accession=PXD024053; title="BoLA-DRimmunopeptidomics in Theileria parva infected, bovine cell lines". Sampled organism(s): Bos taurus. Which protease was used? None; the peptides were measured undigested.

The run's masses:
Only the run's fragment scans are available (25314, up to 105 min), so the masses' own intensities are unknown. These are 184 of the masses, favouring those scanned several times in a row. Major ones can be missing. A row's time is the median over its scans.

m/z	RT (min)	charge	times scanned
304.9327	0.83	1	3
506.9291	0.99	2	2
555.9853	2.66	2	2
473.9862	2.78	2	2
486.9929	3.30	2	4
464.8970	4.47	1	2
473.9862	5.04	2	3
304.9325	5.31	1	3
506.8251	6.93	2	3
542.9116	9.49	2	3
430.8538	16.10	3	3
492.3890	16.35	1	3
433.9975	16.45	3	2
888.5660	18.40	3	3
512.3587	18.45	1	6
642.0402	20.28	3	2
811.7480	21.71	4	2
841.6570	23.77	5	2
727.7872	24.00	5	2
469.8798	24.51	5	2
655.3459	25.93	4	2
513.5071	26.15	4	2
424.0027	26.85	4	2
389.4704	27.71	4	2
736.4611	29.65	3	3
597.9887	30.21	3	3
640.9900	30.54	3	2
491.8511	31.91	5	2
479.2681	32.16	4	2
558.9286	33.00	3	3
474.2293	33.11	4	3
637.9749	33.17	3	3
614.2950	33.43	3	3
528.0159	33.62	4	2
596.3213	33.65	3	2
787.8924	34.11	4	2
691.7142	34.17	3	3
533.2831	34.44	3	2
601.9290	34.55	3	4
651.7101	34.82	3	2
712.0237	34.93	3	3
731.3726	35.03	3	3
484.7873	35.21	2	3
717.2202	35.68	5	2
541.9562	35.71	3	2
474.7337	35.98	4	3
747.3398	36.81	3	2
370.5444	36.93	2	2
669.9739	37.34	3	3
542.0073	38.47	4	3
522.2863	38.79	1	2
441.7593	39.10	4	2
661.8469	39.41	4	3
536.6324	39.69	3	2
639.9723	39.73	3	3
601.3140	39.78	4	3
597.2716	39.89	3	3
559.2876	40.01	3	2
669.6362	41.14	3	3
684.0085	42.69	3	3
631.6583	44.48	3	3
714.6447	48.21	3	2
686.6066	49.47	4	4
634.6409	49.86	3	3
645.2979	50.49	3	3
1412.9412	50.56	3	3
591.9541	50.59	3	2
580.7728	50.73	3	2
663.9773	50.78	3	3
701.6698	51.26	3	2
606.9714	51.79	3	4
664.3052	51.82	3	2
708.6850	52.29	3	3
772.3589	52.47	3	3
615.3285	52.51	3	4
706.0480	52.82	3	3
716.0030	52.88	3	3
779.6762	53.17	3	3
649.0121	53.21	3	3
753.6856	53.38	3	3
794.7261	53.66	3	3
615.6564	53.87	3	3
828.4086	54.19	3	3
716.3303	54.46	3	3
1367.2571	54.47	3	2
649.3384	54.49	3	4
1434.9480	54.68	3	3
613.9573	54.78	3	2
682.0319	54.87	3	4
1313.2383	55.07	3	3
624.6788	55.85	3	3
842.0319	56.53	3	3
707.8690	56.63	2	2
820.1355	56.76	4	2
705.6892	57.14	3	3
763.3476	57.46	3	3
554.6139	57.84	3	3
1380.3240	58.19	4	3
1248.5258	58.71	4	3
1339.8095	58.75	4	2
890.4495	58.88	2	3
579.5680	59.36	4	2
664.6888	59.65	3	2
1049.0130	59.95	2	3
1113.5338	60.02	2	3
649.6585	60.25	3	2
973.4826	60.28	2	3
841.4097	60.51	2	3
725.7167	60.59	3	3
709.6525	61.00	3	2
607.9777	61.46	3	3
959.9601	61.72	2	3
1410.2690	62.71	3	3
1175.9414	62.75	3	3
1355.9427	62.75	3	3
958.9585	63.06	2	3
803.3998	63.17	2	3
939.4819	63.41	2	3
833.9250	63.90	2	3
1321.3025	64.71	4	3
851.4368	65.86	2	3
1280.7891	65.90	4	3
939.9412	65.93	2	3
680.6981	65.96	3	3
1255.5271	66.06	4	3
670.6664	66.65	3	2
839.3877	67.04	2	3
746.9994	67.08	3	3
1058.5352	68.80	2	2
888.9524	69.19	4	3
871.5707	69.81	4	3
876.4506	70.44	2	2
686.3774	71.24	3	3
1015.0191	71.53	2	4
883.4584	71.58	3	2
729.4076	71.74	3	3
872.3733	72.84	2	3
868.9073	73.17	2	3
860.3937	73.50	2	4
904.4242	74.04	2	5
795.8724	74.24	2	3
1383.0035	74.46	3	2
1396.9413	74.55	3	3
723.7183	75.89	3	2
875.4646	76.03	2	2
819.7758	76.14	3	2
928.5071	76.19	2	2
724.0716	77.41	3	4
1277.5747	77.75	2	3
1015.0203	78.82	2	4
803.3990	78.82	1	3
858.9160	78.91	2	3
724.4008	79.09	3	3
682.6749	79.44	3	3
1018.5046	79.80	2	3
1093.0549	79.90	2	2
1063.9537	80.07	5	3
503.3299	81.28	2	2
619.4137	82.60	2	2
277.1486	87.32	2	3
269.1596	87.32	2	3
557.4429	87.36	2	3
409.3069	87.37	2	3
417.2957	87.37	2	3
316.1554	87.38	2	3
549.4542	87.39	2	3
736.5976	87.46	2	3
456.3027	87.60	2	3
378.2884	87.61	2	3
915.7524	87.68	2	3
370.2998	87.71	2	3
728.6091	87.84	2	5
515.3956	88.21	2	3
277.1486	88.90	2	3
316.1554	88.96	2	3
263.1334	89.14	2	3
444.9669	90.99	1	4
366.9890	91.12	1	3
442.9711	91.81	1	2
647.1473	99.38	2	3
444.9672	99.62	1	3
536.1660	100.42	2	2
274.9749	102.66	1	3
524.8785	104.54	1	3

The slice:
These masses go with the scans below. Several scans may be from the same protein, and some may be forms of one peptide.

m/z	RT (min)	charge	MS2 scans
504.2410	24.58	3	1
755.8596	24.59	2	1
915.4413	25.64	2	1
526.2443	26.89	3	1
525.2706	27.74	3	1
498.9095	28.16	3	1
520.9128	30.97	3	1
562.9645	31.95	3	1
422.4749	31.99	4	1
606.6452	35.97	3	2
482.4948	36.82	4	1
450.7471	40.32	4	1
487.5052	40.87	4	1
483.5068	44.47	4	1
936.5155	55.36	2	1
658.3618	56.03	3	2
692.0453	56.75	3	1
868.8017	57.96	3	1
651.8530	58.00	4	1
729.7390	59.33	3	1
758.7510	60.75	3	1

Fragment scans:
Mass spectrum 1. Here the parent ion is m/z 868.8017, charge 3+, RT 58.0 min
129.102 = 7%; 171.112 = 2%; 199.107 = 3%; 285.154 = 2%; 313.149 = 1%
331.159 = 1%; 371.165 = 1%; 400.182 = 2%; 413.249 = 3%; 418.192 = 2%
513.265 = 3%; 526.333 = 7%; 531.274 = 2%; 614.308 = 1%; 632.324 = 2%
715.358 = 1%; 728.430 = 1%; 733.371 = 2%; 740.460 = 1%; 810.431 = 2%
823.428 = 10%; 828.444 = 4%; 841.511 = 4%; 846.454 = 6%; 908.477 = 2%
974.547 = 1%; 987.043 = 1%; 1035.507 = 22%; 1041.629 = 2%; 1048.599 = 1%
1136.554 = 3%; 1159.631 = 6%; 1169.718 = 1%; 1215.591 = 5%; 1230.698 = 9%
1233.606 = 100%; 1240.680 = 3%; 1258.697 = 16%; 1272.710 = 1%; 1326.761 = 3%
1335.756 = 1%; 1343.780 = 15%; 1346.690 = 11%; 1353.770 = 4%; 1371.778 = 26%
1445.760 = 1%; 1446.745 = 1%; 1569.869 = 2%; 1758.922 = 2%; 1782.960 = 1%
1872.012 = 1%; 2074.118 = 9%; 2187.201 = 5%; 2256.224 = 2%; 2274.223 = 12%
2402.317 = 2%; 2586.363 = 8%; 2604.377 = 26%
Possible peptides:
* DSKSITTIKGQVIPTPDIRIDSYG (very strong, 99%)
Source protein: Sortilin-related receptor (SORL1, A0AAA9TD06)
Explained peaks: [(823.428, "y7"), (1035.507, "y9"), (1136.554, "y10"), (1233.606, "y11"), (1346.690, "y12"), (1445.760, "y13"), (1758.922, "y16"), (1872.012, "y17"), (987.043, "y18(2+)"), (2074.118, "y19"), (2187.201, "y20"), (2274.223, "y21"), (2402.317, "y22"), (331.159, "b3"), (418.192, "b4"), (531.274, "b5"), (632.324, "b6"), (733.371, "b7"), (846.454, "b8"), (974.547, "b9"), (1159.631, "b11"), (1258.697, "b12"), (1371.778, "b13"), (1569.869, "b15"), (1215.591, "y11-18"), (2256.224, "y21-18"), (313.149, "b3-18"), (400.182, "b4-18"), (513.265, "b5-18"), (614.308, "b6-18"), (715.358, "b7-18"), (828.444, "b8-18"), (1240.680, "b12-18"), (1353.770, "b13-18"), (1230.698, "a12"), (1343.780, "a13"), (2604.377, "precursor"), (171.112, "PT-28 internal"), (199.107, "PT internal"), (285.154, "GQV internal"), (413.249, "KGQV internal")]

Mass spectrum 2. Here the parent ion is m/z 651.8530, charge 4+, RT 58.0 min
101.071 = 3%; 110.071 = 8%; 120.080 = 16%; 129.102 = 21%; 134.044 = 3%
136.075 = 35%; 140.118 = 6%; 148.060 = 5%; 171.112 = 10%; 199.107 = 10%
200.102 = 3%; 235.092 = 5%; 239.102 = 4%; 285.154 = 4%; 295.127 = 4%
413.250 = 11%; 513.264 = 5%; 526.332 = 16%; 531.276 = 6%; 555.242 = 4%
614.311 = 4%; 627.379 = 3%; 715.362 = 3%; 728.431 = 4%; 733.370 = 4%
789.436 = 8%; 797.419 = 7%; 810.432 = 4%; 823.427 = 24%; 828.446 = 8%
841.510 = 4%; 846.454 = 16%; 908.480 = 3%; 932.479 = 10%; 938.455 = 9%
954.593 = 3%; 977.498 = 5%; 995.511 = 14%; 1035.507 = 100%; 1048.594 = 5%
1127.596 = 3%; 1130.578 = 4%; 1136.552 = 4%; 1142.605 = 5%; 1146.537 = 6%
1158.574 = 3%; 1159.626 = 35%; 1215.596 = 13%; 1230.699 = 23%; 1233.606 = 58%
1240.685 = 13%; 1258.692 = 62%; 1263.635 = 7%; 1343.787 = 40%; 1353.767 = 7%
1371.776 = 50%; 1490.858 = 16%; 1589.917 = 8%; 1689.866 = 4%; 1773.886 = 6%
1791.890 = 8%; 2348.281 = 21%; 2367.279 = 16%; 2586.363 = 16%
The same neutral mass as scan 1, at another charge and at about the same time. Recurring here: scan 1's b8, b11, b12, b13, y7, y9, y10 and y11.
Possible peptides:
* DSKSITTIKGQVIPTPDIRIDSYG (strong, 90%)
Source protein: Sortilin-related receptor (SORL1, A0AAA9TD06)
Explained peaks: [(239.102, "y2"), (823.427, "y7"), (938.455, "y8"), (1035.507, "y9"), (1136.552, "y10"), (1233.606, "y11"), (531.276, "b5"), (733.370, "b7"), (846.454, "b8"), (1159.626, "b11"), (1258.692, "b12"), (1371.776, "b13"), (789.436, "b22(3+)"), (1215.596, "y11-18"), (513.264, "b5-18"), (614.311, "b6-18"), (715.362, "b7-18"), (828.446, "b8-18"), (1142.605, "b11-17"), (1240.685, "b12-18"), (1353.767, "b13-18"), (2348.281, "b22-18"), (1230.699, "a12"), (1343.787, "a13"), (171.112, "PT-28 internal"), (199.107, "PT internal"), (285.154, "GQV internal"), (413.250, "KGQV internal"), (101.071, "Q immonium"), (136.075, "Y immonium")]

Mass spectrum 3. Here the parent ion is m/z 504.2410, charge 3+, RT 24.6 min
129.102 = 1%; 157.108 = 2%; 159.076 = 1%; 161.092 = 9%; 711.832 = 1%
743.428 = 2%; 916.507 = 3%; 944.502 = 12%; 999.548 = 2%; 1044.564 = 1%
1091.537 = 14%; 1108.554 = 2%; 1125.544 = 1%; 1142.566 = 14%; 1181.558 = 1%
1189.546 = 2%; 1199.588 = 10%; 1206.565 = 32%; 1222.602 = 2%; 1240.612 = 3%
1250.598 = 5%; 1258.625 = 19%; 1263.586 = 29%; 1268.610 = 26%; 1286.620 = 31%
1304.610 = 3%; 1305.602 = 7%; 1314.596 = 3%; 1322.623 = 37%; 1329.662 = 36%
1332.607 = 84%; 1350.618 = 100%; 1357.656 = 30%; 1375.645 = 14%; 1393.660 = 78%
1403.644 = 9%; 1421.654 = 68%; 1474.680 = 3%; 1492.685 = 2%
Possible peptides:
* RPGIYRSNM[+15.9949]DGSAA (very strong, 99%)
Source protein: Sortilin-related receptor (SORL1, A0AAA9TD06)
Explained peaks: [(161.092, "y2"), (743.428, "b6"), (944.502, "b8"), (1091.537, "b9"), (1206.565, "b10"), (1263.586, "b11"), (1350.618, "b12"), (1421.654, "b13"), (1142.566, "b10-64"), (1189.546, "b10-17"), (1199.588, "b11-64"), (1286.620, "b12-64"), (1332.607, "b12-18"), (1357.656, "b13-64"), (1403.644, "b13-18"), (916.507, "a8"), (1322.623, "a12"), (1393.660, "a13"), (159.076, "SA internal")]

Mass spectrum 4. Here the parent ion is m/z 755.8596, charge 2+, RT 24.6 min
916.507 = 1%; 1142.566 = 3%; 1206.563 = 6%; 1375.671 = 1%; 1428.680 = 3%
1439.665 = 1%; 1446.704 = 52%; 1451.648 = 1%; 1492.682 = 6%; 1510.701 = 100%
Possible peptides:
* RPGIYRSNM[+15.9949]DGSAA (weak, 60%)
Source protein: Sortilin-related receptor (SORL1, A0AAA9TD06), if the peptide is right
Explained peaks: [(1206.563, "b10"), (1142.566, "b10-64"), (1510.701, "precursor")]

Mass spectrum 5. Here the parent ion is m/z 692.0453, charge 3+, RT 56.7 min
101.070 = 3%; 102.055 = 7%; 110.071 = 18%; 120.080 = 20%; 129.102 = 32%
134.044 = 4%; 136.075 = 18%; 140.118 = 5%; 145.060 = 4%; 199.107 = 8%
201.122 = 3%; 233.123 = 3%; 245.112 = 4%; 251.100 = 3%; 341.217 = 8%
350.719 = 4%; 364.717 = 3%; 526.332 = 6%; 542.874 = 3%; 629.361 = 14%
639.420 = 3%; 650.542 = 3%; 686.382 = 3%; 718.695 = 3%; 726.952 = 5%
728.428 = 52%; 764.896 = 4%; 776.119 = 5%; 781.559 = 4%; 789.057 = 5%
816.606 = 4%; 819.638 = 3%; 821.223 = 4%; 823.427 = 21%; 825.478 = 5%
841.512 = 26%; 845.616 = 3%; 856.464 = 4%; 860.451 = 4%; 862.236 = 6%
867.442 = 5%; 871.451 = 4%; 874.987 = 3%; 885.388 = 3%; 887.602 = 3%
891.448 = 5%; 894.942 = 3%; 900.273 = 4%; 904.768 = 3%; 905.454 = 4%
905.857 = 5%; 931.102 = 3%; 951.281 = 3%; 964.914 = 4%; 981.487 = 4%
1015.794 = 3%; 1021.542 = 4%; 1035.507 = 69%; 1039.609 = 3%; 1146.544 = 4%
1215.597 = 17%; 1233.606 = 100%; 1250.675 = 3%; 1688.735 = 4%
Against scan 2, the neutral mass is about 530.27 Da lighter. Recurring here: that scan's y7, y9 and y11. Moved by the same mass: scan 2's b11 to 629.361 (b6 here), b12 to 728.428 (b7 here), b13 to 841.512 (b8 here).
Possible peptides:
* TTIKGQVIPTPDIRIDSYG (strong, 90%)
Source protein: Sortilin-related receptor (SORL1, A0AAA9TD06)
Explained peaks: [(823.427, "y7"), (1035.507, "y9"), (1233.606, "y11"), (629.361, "b6"), (728.428, "b7"), (364.717, "b7(2+)"), (841.512, "b8"), (1039.609, "b10"), (874.987, "b16(2+)"), (1215.597, "y11-18"), (871.451, "y16-17(2+)"), (199.107, "PT internal"), (251.100, "SY internal"), (341.217, "QVI internal"), (101.070, "Q immonium"), (136.075, "Y immonium")]

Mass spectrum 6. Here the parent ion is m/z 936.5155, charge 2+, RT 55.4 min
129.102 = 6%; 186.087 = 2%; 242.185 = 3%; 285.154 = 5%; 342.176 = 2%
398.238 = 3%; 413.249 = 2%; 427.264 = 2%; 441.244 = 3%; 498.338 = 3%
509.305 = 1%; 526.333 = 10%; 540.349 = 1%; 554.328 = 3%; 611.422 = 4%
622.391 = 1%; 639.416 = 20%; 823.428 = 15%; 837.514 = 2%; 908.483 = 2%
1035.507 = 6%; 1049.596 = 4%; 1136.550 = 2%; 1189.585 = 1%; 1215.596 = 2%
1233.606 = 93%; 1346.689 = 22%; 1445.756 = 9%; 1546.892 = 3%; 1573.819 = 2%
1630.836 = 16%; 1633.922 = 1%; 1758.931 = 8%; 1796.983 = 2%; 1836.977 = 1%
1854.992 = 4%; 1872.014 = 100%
Against scan 5, this peptide measures about 202.10 Da lighter. Recurring here: scan 5's y7, y9 and y11. Shifted by that mass: scan 5's b6 to 427.264 (b4 here), b7 to 526.333 (b5 here), b8 to 639.416 (b6 here), b10 to 837.514 (b8 here).
Possible peptides:
* IKGQVIPTPDIRIDSYG (very strong, 99%)
Source protein: Sortilin-related receptor (SORL1, A0AAA9TD06)
Explained peaks: [(823.428, "y7"), (1035.507, "y9"), (1136.550, "y10"), (1233.606, "y11"), (1346.689, "y12"), (1445.756, "y13"), (1573.819, "y14"), (1630.836, "y15"), (1758.931, "y16"), (242.185, "b2"), (427.264, "b4"), (526.333, "b5"), (639.416, "b6"), (837.514, "b8"), (1049.596, "b10"), (1546.892, "b14"), (1633.922, "b15"), (1796.983, "b16"), (1215.596, "y11-18"), (509.305, "b5-17"), (622.391, "b6-17"), (498.338, "a5"), (611.422, "a6"), (1872.014, "precursor"), (186.087, "GQ internal"), (285.154, "GQV internal"), (398.238, "GQVI internal"), (413.249, "KGQV internal")]

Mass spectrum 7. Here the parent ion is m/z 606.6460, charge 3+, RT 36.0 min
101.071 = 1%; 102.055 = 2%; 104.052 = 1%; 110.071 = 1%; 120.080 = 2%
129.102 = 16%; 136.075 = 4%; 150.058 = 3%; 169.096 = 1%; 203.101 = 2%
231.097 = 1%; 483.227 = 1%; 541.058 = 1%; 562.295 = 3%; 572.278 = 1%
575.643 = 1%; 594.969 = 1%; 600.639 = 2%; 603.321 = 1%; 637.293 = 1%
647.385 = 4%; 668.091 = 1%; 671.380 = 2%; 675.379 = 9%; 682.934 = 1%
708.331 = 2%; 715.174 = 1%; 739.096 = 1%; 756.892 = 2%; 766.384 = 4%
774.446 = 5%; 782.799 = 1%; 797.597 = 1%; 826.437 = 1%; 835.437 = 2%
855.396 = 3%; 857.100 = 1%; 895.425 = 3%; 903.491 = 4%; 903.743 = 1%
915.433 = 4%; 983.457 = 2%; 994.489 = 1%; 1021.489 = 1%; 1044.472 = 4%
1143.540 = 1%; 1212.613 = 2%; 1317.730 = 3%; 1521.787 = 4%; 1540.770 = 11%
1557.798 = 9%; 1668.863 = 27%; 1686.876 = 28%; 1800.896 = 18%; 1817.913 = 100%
Possible peptides:
* IREYIVEYSRSGSKM (strong, 90%)
Source protein: Sortilin-related receptor (SORL1, A0AAA9TD06)
Explained peaks: [(150.058, "y1"), (915.433, "y8"), (1044.472, "y9"), (1143.540, "y10"), (572.278, "y10(2+)"), (562.295, "b4"), (675.379, "b5"), (774.446, "b6"), (903.491, "b7"), (1540.770, "b13"), (1668.863, "b14"), (647.385, "a5"), (600.639, "precursor-18(3+)"), (1817.913, "precursor"), (102.055, "E immonium"), (104.052, "M immonium"), (136.075, "Y immonium")]

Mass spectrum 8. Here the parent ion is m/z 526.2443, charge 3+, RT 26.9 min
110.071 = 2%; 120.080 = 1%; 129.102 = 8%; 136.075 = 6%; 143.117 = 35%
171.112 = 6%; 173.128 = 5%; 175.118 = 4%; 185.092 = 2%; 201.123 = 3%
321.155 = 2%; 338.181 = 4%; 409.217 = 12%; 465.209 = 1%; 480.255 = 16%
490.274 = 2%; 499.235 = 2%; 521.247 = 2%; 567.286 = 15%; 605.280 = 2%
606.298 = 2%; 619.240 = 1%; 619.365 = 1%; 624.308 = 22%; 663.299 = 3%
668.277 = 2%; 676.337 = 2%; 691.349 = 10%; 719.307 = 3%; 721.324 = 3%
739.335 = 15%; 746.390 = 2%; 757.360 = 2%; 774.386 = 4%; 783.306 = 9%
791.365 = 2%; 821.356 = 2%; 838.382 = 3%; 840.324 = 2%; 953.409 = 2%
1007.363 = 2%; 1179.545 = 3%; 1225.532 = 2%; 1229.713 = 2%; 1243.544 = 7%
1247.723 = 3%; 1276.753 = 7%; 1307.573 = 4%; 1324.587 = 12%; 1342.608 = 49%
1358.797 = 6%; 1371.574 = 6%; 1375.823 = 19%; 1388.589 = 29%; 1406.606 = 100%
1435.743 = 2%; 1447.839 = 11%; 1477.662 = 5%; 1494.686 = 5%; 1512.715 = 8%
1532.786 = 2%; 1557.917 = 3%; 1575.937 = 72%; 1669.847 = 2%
Possible peptides:
* GIYRSNM[+15.9949]DGSAAYR (very strong, 99%)
Source protein: Sortilin-related receptor (SORL1, A0AAA9TD06)
Explained peaks: [(175.118, "y1"), (338.181, "y2"), (409.217, "y3"), (480.255, "y4"), (567.286, "y5"), (624.308, "y6"), (739.335, "y7"), (1243.544, "y11"), (1406.606, "y12"), (171.112, "b2"), (490.274, "b4"), (691.349, "b6"), (838.382, "b7"), (953.409, "b8"), (321.155, "y2-17"), (606.298, "y6-18"), (721.324, "y7-18"), (1179.545, "y11-64"), (1225.532, "y11-18"), (1342.608, "y12-64"), (1388.589, "y12-18"), (774.386, "b7-64"), (821.356, "b7-17"), (143.117, "a2"), (521.247, "YRSN internal"), (136.075, "Y immonium")]

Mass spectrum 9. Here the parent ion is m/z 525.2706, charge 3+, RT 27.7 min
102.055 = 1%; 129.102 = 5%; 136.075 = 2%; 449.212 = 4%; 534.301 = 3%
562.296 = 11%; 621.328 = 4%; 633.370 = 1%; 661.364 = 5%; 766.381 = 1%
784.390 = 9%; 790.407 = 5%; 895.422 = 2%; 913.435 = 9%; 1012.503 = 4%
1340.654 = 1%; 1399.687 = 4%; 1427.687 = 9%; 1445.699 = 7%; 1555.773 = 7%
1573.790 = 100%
Possible peptides:
* REYIVEYSRSGSK (very strong, 99%)
Source protein: Sortilin-related receptor (SORL1, A0AAA9TD06)
Explained peaks: [(534.301, "y5"), (621.328, "y6"), (784.390, "y7"), (913.435, "y8"), (1012.503, "y9"), (449.212, "b3"), (562.296, "b4"), (661.364, "b5"), (790.407, "b6"), (1340.654, "b11"), (1427.687, "b12"), (129.102, "y1-18"), (766.381, "y7-18"), (895.422, "y8-18"), (1399.687, "y12-18"), (633.370, "a5"), (1573.790, "precursor"), (102.055, "E immonium"), (136.075, "Y immonium")]

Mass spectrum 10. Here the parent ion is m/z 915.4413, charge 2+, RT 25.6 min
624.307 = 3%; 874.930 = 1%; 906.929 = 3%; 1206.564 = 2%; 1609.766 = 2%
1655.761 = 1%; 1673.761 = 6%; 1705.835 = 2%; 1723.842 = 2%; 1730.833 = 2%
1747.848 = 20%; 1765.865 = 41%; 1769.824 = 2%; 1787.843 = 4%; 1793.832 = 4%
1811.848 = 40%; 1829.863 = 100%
Possible peptides:
* RPGIYRSNM[+15.9949]DGSAAYR (weak, 60%)
Source protein: Sortilin-related receptor (SORL1, A0AAA9TD06), if the peptide is right
Explained peaks: [(624.307, "y6"), (1673.761, "y15"), (1206.564, "b10"), (1655.761, "b15"), (1609.766, "y15-64"), (906.929, "precursor-17(2+)"), (1829.863, "precursor")]

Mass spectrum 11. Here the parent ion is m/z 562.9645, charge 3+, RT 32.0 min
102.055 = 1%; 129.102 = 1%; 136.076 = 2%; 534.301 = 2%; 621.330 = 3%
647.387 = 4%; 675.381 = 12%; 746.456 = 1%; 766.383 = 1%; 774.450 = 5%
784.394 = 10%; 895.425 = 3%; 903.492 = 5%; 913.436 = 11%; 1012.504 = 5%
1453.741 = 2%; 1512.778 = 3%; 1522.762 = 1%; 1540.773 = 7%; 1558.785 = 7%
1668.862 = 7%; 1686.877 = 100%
Relative to scan 9, the neutral mass is about 113.08 Da heavier. The peaks in common include scan 9's y5, y6, y7, y8 and y9. Shifted by that mass: scan 9's b4 to 675.381 (b5 here), b5 to 774.450 (b6 here), b6 to 903.492 (b7 here), b11 to 1453.741 (b12 here), b12 to 1540.773 (b13 here).
Possible peptides:
* IREYIVEYSRSGSK (very strong, 99%)
Source protein: Sortilin-related receptor (SORL1, A0AAA9TD06)
Explained peaks: [(534.301, "y5"), (621.330, "y6"), (784.394, "y7"), (913.436, "y8"), (1012.504, "y9"), (675.381, "b5"), (774.450, "b6"), (903.492, "b7"), (1453.741, "b12"), (1540.773, "b13"), (129.102, "y1-18"), (766.383, "y7-18"), (895.425, "y8-18"), (1522.762, "b13-18"), (647.387, "a5"), (746.456, "a6"), (1512.778, "a13"), (1686.877, "precursor"), (102.055, "E immonium"), (136.076, "Y immonium")]

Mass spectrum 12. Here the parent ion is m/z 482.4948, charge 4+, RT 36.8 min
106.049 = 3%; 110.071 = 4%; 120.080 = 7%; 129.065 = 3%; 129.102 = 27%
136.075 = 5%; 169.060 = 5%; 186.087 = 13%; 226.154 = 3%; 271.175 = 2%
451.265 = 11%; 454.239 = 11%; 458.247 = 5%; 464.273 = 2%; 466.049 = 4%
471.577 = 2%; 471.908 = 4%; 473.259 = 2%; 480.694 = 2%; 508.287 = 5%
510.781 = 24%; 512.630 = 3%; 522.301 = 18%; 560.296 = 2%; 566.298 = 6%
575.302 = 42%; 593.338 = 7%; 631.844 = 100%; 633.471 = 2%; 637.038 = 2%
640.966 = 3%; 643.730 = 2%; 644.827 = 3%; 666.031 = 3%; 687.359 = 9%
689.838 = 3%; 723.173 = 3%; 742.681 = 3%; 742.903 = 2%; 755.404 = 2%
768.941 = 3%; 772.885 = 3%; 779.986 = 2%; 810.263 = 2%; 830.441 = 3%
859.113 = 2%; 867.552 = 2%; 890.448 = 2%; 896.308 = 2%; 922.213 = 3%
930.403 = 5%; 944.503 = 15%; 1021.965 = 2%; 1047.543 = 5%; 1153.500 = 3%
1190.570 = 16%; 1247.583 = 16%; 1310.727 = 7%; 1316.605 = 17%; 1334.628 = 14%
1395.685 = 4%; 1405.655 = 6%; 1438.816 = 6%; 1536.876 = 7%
Possible peptides:
* RPGIYRSNMDGSAAYRL (strong, 90%)
Source protein: Sortilin-related receptor (SORL1, A0AAA9TD06)
Explained peaks: [(451.265, "y3"), (522.301, "y4"), (593.338, "y5"), (944.503, "b8"), (1190.570, "b10"), (1247.583, "b11"), (1334.628, "b12"), (1405.655, "b13"), (271.175, "y2-17"), (1316.605, "b12-18"), (136.075, "Y immonium")]

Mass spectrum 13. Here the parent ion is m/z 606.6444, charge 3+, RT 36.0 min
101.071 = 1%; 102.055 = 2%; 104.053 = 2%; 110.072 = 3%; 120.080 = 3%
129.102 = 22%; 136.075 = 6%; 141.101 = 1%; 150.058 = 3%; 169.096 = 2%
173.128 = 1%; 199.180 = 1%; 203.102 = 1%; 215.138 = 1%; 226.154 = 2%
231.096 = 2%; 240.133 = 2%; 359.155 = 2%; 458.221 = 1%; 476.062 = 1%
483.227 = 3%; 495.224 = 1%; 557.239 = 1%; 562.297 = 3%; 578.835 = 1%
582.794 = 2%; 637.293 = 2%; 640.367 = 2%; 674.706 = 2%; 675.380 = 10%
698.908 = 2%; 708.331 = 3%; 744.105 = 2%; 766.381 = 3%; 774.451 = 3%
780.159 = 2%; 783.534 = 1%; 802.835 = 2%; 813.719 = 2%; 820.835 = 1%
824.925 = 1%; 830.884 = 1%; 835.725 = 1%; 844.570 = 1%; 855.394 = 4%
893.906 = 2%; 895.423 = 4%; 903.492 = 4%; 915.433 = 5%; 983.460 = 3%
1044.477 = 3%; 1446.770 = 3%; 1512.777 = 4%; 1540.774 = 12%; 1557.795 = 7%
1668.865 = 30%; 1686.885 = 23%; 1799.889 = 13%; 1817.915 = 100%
Same precursor as scan 7 and at about the same time. Shared peaks include scan 7's b5, b6, b7, b13, b14, y1, y8 and y9.
Possible peptides:
* IREYIVEYSRSGSKM (strong, 90%)
Source protein: Sortilin-related receptor (SORL1, A0AAA9TD06)
Explained peaks: [(150.058, "y1"), (915.433, "y8"), (458.221, "y8(2+)"), (1044.477, "y9"), (562.297, "b4"), (675.380, "b5"), (774.451, "b6"), (903.492, "b7"), (1540.774, "b13"), (1668.865, "b14"), (1512.777, "a13"), (1817.915, "precursor"), (102.055, "E immonium"), (104.053, "M immonium"), (136.075, "Y immonium")]

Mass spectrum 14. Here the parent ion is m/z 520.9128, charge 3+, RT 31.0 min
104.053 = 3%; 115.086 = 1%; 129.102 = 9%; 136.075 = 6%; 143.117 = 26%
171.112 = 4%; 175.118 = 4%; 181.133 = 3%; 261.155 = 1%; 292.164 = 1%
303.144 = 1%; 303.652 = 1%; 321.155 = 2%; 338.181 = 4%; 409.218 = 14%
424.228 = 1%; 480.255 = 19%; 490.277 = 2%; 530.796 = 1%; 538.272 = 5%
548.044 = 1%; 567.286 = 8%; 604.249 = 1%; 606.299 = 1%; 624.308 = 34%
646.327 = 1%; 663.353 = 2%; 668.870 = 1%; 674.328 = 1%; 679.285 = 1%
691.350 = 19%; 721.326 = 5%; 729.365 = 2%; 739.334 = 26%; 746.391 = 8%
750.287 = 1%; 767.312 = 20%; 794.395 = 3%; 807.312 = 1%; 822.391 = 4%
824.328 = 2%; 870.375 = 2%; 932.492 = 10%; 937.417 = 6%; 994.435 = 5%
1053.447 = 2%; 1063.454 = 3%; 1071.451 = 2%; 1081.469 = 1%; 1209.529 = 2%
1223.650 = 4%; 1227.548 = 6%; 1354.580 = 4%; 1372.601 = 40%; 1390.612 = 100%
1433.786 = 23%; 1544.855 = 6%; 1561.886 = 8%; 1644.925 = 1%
Against scan 8, this peptide measures about 15.99 Da lighter. Shared peaks include that scan's b6, y1, y2, y3, y4, y5, y6 and y7. Shifted by that mass: scan 8's b7 to 822.391, b8 to 937.417, y11 to 1227.548, y12 to 1390.612.
Possible peptides:
* GIYRSNMDGSAAYR (very strong, 99%)
Source protein: Sortilin-related receptor (SORL1, A0AAA9TD06)
Explained peaks: [(175.118, "y1"), (338.181, "y2"), (409.218, "y3"), (480.255, "y4"), (567.286, "y5"), (624.308, "y6"), (739.334, "y7"), (870.375, "y8"), (1071.451, "y10"), (1227.548, "y11"), (1390.612, "y12"), (171.112, "b2"), (490.277, "b4"), (691.350, "b6"), (822.391, "b7"), (937.417, "b8"), (994.435, "b9"), (1081.469, "b10"), (321.155, "y2-17"), (606.299, "y6-18"), (303.652, "y6-18(2+)"), (721.326, "y7-18"), (1053.447, "y10-18"), (1209.529, "y11-18"), (1372.601, "y12-18"), (674.328, "b6-17"), (1063.454, "b10-18"), (143.117, "a2"), (663.353, "a6"), (794.395, "a7"), (104.053, "M immonium"), (136.075, "Y immonium")]

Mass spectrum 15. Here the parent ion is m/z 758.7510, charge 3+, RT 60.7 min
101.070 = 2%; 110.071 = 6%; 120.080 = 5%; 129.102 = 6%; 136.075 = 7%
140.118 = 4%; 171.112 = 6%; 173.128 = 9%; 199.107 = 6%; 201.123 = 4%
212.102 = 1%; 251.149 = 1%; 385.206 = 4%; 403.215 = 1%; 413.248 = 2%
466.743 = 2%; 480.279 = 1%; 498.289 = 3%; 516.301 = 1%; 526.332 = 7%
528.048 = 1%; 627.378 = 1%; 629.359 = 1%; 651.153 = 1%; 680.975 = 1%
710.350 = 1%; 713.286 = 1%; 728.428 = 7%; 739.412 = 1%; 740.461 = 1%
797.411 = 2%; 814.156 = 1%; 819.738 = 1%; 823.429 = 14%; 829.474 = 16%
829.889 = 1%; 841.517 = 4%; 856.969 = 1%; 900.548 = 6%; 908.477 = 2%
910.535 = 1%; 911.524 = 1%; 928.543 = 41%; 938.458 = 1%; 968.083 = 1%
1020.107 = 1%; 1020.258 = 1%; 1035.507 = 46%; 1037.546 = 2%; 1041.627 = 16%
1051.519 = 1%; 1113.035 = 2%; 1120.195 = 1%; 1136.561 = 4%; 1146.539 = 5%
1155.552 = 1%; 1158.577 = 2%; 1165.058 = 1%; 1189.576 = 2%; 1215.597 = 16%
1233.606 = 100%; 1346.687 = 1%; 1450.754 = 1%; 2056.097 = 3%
Compared with scan 5, this peptide measures about 200.12 Da heavier. Recurring here: scan 5's y7, y9 and y11. Moved by the same mass: scan 5's b6 to 829.474 (b8 here), b7 to 928.543 (b9 here), b8 to 1041.627 (b10 here).
Possible peptides:
* SITTIKGQVIPTPDIRIDSYG (very strong, 99%)
Source protein: Sortilin-related receptor (SORL1, A0AAA9TD06)
Explained peaks: [(710.350, "y6"), (823.429, "y7"), (938.458, "y8"), (1035.507, "y9"), (1136.561, "y10"), (1233.606, "y11"), (1346.687, "y12"), (201.123, "b2"), (403.215, "b4"), (516.301, "b5"), (829.474, "b8"), (928.543, "b9"), (1041.627, "b10"), (1215.597, "y11-18"), (2056.097, "y19-18"), (385.206, "b4-18"), (498.289, "b5-18"), (910.535, "b9-18"), (911.524, "b9-17"), (173.128, "a2"), (900.548, "a9"), (171.112, "PT-28 internal"), (199.107, "PT internal"), (413.248, "KGQV internal"), (101.070, "Q immonium"), (136.075, "Y immonium")]

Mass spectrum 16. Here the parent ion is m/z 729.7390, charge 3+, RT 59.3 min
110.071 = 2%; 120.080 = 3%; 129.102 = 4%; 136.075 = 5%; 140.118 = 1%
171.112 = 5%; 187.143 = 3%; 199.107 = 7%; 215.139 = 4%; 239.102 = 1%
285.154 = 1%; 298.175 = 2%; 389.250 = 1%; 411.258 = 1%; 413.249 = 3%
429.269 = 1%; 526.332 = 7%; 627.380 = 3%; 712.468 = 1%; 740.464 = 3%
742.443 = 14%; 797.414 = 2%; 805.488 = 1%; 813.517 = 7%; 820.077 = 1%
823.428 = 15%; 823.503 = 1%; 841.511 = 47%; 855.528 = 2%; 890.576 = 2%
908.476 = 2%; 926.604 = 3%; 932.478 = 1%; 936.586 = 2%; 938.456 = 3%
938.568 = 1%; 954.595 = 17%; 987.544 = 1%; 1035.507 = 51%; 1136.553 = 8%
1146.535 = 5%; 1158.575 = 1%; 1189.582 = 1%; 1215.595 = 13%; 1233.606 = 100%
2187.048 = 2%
Against scan 15, the neutral mass is about 87.04 Da lighter. Shared peaks include scan 15's y7, y8, y9, y10 and y11. Shifted by that mass: scan 15's b5 to 429.269 (b4 here), b8 to 742.443 (b7 here), b9 to 841.511 (b8 here), b10 to 954.595 (b9 here).
Possible peptides:
* ITTIKGQVIPTPDIRIDSYG (very strong, 99%)
Source protein: Sortilin-related receptor (SORL1, A0AAA9TD06)
Explained peaks: [(239.102, "y2"), (823.428, "y7"), (938.456, "y8"), (1035.507, "y9"), (1136.553, "y10"), (1233.606, "y11"), (215.139, "b2"), (429.269, "b4"), (742.443, "b7"), (841.511, "b8"), (954.595, "b9"), (526.332, "b10(2+)"), (1215.595, "y11-18"), (298.175, "b3-18"), (411.258, "b4-18"), (823.503, "b8-18"), (936.586, "b9-18"), (187.143, "a2"), (813.517, "a8"), (926.604, "a9"), (171.112, "PT-28 internal"), (199.107, "PT internal"), (285.154, "GQV internal"), (413.249, "KGQV internal"), (136.075, "Y immonium")]

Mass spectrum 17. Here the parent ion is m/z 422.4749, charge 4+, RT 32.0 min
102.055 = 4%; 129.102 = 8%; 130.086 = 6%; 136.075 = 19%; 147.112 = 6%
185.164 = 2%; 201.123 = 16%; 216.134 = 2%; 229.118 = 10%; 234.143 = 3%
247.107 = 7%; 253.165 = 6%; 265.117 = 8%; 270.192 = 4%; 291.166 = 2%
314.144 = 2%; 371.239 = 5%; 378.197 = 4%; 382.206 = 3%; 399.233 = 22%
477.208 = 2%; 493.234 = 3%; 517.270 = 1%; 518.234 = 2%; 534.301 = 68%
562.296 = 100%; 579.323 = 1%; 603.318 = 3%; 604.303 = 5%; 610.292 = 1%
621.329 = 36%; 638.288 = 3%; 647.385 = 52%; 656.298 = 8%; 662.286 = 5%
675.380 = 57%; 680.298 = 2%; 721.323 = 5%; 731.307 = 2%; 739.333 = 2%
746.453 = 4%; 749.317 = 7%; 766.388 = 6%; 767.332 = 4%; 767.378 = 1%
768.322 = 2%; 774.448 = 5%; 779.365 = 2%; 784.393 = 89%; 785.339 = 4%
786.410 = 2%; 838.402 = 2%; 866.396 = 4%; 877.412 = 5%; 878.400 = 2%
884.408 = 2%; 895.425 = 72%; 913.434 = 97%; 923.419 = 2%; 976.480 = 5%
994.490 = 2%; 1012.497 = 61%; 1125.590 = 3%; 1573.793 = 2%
The same neutral mass as scan 11, in a different charge state and at about the same time. The peaks in common include scan 11's b5, b6, y5, y6, y7, y8 and y9.
Possible peptides:
* IREYIVEYSRSGSK (very strong, 99%)
Source protein: Sortilin-related receptor (SORL1, A0AAA9TD06)
Explained peaks: [(147.112, "y1"), (234.143, "y2"), (291.166, "y3"), (378.197, "y4"), (534.301, "y5"), (621.329, "y6"), (784.393, "y7"), (913.434, "y8"), (1012.497, "y9"), (1125.590, "y10"), (1573.793, "y13"), (270.192, "b2"), (399.233, "b3"), (562.296, "b4"), (675.380, "b5"), (774.448, "b6"), (129.102, "y1-18"), (130.086, "y1-17"), (216.134, "y2-18"), (517.270, "y5-17"), (603.318, "y6-18"), (604.303, "y6-17"), (766.388, "y7-18"), (895.425, "y8-18"), (994.490, "y9-18"), (253.165, "b2-17"), (382.206, "b3-17"), (371.239, "a3"), (647.385, "a5"), (746.453, "a6"), (201.123, "VE-28 internal"), (229.118, "VE internal"), (102.055, "E immonium"), (136.075, "Y immonium")]

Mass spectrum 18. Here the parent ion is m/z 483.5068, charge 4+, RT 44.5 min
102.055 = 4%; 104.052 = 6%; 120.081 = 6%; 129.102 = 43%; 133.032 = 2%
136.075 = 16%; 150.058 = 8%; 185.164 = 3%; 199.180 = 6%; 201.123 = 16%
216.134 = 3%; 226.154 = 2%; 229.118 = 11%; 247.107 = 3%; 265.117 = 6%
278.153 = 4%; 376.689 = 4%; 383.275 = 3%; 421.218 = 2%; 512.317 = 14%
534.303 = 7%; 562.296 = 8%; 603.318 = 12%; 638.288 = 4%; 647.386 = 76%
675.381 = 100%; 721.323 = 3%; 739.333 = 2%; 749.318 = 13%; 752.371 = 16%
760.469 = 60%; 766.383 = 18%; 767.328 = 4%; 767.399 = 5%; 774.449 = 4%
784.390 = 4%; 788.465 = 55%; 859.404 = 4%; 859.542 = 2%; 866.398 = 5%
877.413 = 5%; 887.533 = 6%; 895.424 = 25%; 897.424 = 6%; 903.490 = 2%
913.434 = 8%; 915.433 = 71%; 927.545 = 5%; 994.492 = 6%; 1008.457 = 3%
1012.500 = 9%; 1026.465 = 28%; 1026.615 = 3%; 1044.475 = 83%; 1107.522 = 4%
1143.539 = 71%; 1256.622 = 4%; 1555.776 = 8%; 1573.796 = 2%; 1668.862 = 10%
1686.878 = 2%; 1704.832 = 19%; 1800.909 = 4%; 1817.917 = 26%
Relative to scan 7, the neutral mass is about 113.08 Da heavier. The peaks in common include that scan's y1, y8, y9 and y10. Shifted by that mass: scan 7's b4 to 675.381 (b5 here), b5 to 788.465 (b6 here), b6 to 887.533 (b7 here).
Possible peptides:
* LIREYIVEYSRSGSKM (very strong, 99%)
Source protein: Sortilin-related receptor (SORL1, A0AAA9TD06)
Explained peaks: [(150.058, "y1"), (278.153, "y2"), (752.371, "y7"), (376.689, "y7(2+)"), (915.433, "y8"), (1044.475, "y9"), (1143.539, "y10"), (1256.622, "y11"), (1704.832, "y14"), (1817.917, "y15"), (383.275, "b3"), (512.317, "b4"), (675.381, "b5"), (788.465, "b6"), (887.533, "b7"), (897.424, "y8-18"), (1026.465, "y9-18"), (199.180, "a2"), (647.386, "a5"), (760.469, "a6"), (859.542, "a7"), (201.123, "VE-28 internal"), (216.134, "SK internal"), (229.118, "VE internal"), (562.296, "IREY internal"), (102.055, "E immonium"), (104.052, "M immonium"), (136.075, "Y immonium")]

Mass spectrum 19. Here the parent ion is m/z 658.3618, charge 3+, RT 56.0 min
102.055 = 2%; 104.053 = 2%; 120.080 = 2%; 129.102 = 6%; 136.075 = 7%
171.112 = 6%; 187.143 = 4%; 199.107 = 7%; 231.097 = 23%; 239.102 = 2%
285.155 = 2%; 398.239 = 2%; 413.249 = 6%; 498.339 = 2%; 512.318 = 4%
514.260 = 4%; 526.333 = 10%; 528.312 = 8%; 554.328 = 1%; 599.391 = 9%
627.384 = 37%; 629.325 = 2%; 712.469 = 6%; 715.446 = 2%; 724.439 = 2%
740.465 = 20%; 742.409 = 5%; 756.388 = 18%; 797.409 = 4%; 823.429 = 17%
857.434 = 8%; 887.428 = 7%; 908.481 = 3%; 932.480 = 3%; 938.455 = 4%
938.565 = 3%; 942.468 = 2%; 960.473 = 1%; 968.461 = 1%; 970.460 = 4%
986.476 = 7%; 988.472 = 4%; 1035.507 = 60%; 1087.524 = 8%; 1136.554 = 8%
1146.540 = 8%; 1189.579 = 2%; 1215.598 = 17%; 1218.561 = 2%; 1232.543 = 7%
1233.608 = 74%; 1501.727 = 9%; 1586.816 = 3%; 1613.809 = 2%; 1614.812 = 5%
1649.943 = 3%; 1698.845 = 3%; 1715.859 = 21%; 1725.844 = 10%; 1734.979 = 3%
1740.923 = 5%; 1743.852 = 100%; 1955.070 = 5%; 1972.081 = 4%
Relative to scan 6, the neutral mass is about 101.05 Da heavier. The peaks in common include scan 6's y7, y9, y10 and y11. Moved by the same mass: scan 6's b4 to 528.312 (b5 here), b5 to 627.384 (b6 here), b6 to 740.465 (b7 here), b8 to 938.565 (b9 here), b15 to 1734.979 (b16 here).
Possible peptides:
* TIKGQVIPTPDIRIDSYG (strong, 90%)
Source protein: Sortilin-related receptor (SORL1, A0AAA9TD06)
Explained peaks: [(239.102, "y2"), (823.429, "y7"), (938.455, "y8"), (1035.507, "y9"), (1136.554, "y10"), (1233.608, "y11"), (528.312, "b5"), (627.384, "b6"), (740.465, "b7"), (938.565, "b9"), (1734.979, "b16"), (1215.598, "y11-18"), (1613.809, "y15-17"), (1740.923, "y16-18"), (187.143, "a2"), (712.469, "a7"), (171.112, "PT-28 internal"), (199.107, "PT internal"), (285.155, "GQV internal"), (398.239, "GQVI internal"), (413.249, "KGQV internal"), (136.075, "Y immonium"), (1614.812, "y15-17 M+1")]

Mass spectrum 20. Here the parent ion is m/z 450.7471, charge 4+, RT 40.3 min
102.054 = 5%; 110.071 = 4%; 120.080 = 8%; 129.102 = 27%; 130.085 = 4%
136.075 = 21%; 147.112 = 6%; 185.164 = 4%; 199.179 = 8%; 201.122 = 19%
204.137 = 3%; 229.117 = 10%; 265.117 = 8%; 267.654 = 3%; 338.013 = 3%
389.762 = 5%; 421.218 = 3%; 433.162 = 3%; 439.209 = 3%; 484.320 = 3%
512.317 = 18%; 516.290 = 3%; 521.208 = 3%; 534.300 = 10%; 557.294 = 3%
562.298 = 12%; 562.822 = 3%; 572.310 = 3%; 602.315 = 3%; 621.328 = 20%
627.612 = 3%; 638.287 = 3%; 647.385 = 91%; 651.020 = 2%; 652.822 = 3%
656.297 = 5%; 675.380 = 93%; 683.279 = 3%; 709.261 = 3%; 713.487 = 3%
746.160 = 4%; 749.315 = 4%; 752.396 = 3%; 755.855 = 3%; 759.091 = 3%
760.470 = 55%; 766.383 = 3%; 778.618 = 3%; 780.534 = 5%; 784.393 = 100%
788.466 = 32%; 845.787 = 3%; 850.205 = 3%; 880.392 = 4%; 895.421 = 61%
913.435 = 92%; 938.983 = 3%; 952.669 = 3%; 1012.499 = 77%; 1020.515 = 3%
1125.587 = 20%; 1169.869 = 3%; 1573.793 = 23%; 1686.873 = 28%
Compared with scan 11, the neutral mass is about 113.09 Da heavier. The peaks in common include that scan's y5, y6, y7, y8 and y9. Moved by the same mass: scan 11's b5 to 788.466 (b6 here).
Possible peptides:
* LIREYIVEYSRSGSK (very strong, 99%)
Source protein: Sortilin-related receptor (SORL1, A0AAA9TD06)
Explained peaks: [(147.112, "y1"), (534.300, "y5"), (267.654, "y5(2+)"), (621.328, "y6"), (784.393, "y7"), (913.435, "y8"), (1012.499, "y9"), (1125.587, "y10"), (1573.793, "y13"), (1686.873, "y14"), (512.317, "b4"), (675.380, "b5"), (788.466, "b6"), (129.102, "y1-18"), (130.085, "y1-17"), (516.290, "y5-18"), (766.383, "y7-18"), (895.421, "y8-18"), (199.179, "a2"), (484.320, "a4"), (647.385, "a5"), (760.470, "a6"), (201.122, "VE-28 internal"), (229.117, "VE internal"), (562.298, "IREY internal"), (102.054, "E immonium"), (136.075, "Y immonium")]

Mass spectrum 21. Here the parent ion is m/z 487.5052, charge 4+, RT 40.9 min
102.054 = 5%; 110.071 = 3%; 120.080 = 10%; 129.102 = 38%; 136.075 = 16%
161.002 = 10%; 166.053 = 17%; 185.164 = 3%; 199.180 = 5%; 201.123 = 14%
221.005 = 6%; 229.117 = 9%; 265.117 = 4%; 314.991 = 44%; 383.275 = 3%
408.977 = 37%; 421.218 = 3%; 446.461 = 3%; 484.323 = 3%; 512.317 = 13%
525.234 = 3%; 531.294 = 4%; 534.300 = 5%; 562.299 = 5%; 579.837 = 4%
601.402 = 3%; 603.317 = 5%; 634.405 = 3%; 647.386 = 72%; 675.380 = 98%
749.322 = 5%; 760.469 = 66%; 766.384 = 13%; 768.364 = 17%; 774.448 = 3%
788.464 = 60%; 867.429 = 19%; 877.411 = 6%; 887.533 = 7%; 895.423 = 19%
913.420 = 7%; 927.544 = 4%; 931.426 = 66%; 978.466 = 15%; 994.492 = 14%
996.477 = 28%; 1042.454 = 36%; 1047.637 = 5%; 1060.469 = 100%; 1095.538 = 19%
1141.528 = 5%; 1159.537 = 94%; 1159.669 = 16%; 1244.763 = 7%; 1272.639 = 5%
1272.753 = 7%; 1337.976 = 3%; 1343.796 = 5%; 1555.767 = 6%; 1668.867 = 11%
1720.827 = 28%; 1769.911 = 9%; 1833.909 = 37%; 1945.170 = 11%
Compared with scan 18, this peptide measures about 15.99 Da heavier. Shared peaks include scan 18's b3, b4, b5, b6 and b7. Moved by the same mass: scan 18's y1 to 166.053, y7 to 768.364, y8 to 931.426, y9 to 1060.469, y10 to 1159.537.
Possible peptides:
* LIREYIVEYSRSGSKM[+15.9949] (very strong, 99%)
Source protein: Sortilin-related receptor (SORL1, A0AAA9TD06)
Explained peaks: [(166.053, "y1"), (525.234, "y5"), (768.364, "y7"), (931.426, "y8"), (1060.469, "y9"), (1159.537, "y10"), (1720.827, "y14"), (1833.909, "y15"), (383.275, "b3"), (512.317, "b4"), (675.380, "b5"), (788.464, "b6"), (887.533, "b7"), (867.429, "y8-64"), (913.420, "y8-18"), (996.477, "y9-64"), (1042.454, "y9-18"), (1095.538, "y10-64"), (1141.528, "y10-18"), (1769.911, "y15-64"), (199.180, "a2"), (484.323, "a4"), (647.386, "a5"), (760.469, "a6"), (201.123, "VE-28 internal"), (229.117, "VE internal"), (562.299, "IREY internal"), (102.054, "E immonium"), (136.075, "Y immonium")]

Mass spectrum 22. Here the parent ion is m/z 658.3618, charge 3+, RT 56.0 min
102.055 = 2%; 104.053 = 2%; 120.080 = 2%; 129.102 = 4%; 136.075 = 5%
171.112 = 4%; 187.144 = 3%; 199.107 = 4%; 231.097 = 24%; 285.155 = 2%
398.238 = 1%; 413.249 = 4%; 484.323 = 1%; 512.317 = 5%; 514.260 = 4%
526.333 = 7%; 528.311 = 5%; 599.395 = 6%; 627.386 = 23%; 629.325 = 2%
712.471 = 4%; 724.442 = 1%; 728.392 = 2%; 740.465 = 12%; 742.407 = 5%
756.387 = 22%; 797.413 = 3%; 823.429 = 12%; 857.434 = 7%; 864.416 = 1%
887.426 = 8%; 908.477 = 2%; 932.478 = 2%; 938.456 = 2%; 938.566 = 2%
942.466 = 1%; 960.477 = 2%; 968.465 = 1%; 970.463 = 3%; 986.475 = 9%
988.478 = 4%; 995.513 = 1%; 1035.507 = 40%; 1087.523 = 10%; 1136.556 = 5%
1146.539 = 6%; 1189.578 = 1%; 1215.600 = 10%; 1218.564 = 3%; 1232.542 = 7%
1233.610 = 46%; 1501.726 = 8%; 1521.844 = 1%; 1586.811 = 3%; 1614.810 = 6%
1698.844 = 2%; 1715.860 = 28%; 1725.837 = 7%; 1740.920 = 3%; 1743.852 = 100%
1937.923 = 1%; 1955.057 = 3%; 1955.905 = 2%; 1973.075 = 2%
The same precursor as scan 19 and at about the same time. Shared peaks include that scan's b6, b7, b9, y7, y8, y9, y10 and y11.
Possible peptides:
* TIKGQVIPTPDIRIDSYG (strong, 90%)
Source protein: Sortilin-related receptor (SORL1, A0AAA9TD06)
Explained peaks: [(823.429, "y7"), (938.456, "y8"), (1035.507, "y9"), (1136.556, "y10"), (1233.610, "y11"), (528.311, "b5"), (627.386, "b6"), (740.465, "b7"), (938.566, "b9"), (1215.600, "y11-18"), (1740.920, "y16-18"), (187.144, "a2"), (712.471, "a7"), (1973.075, "precursor"), (285.155, "GQV internal"), (398.238, "GQVI internal"), (413.249, "KGQV internal"), (136.075, "Y immonium")]

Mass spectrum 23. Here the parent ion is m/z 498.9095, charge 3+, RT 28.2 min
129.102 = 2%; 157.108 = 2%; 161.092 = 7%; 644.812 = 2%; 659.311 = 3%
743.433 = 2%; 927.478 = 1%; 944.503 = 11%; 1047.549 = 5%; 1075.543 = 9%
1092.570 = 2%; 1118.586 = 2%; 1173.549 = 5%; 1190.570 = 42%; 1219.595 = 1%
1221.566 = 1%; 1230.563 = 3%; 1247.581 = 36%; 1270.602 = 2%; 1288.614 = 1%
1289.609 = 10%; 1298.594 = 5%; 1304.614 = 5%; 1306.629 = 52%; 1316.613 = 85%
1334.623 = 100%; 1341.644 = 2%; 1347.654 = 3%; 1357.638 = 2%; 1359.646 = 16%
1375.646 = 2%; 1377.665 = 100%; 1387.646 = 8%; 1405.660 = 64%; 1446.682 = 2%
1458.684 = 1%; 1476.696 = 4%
Relative to scan 3, this peptide measures about 15.99 Da lighter. Shared peaks include that scan's b6, b8 and y2. Shifted by that mass: scan 3's b9 to 1075.543, b10 to 1190.570, b11 to 1247.581, b12 to 1334.623, b13 to 1405.660.
Possible peptides:
* RPGIYRSNMDGSAA (very strong, 99%)
Source protein: Sortilin-related receptor (SORL1, A0AAA9TD06)
Explained peaks: [(161.092, "y2"), (743.433, "b6"), (944.503, "b8"), (1075.543, "b9"), (1190.570, "b10"), (1247.581, "b11"), (1334.623, "b12"), (1405.660, "b13"), (927.478, "b8-17"), (1173.549, "b10-17"), (1230.563, "b11-17"), (1316.613, "b12-18"), (1387.646, "b13-18"), (1047.549, "a9"), (1219.595, "a11"), (1306.629, "a12"), (1377.665, "a13")]

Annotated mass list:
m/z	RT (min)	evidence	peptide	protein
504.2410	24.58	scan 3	RPGIYRSNM[+15.9949]DGSAA	SORL1
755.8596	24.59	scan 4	RPGIYRSNM[+15.9949]DGSAA (uncertain)	SORL1, if the peptide is right
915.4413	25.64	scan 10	RPGIYRSNM[+15.9949]DGSAAYR (uncertain)	SORL1, if the peptide is right
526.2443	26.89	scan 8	GIYRSNM[+15.9949]DGSAAYR	SORL1
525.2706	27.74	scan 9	REYIVEYSRSGSK	SORL1
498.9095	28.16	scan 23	RPGIYRSNMDGSAA	SORL1
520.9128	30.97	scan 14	GIYRSNMDGSAAYR	SORL1
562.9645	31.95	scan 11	IREYIVEYSRSGSK	SORL1
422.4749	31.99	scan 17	IREYIVEYSRSGSK	SORL1
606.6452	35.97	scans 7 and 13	IREYIVEYSRSGSKM	SORL1
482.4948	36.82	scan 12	RPGIYRSNMDGSAAYRL	SORL1
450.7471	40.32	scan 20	LIREYIVEYSRSGSK	SORL1
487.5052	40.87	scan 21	LIREYIVEYSRSGSKM[+15.9949]	SORL1
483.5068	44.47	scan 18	LIREYIVEYSRSGSKM	SORL1
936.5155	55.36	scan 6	IKGQVIPTPDIRIDSYG	SORL1
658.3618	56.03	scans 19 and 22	TIKGQVIPTPDIRIDSYG	SORL1
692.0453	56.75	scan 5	TTIKGQVIPTPDIRIDSYG	SORL1
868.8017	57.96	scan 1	DSKSITTIKGQVIPTPDIRIDSYG	SORL1
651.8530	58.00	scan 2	DSKSITTIKGQVIPTPDIRIDSYG	SORL1
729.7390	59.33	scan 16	ITTIKGQVIPTPDIRIDSYG	SORL1
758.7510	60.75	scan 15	SITTIKGQVIPTPDIRIDSYG	SORL1

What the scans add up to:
- Scans 1, 2, 3, 5, 6, 7, 8, 9, 11, 12, 13, 14, 15, 16, 17, 18, 19, 20, 21, 22 and 23: 14 peptides of Sortilin-related receptor (SORL1, A0AAA9TD06). These scans cover residues 925-941, 1708-1723 and 1762-1785 of its 2240 residues. Scans 4 and 10 may belong here too.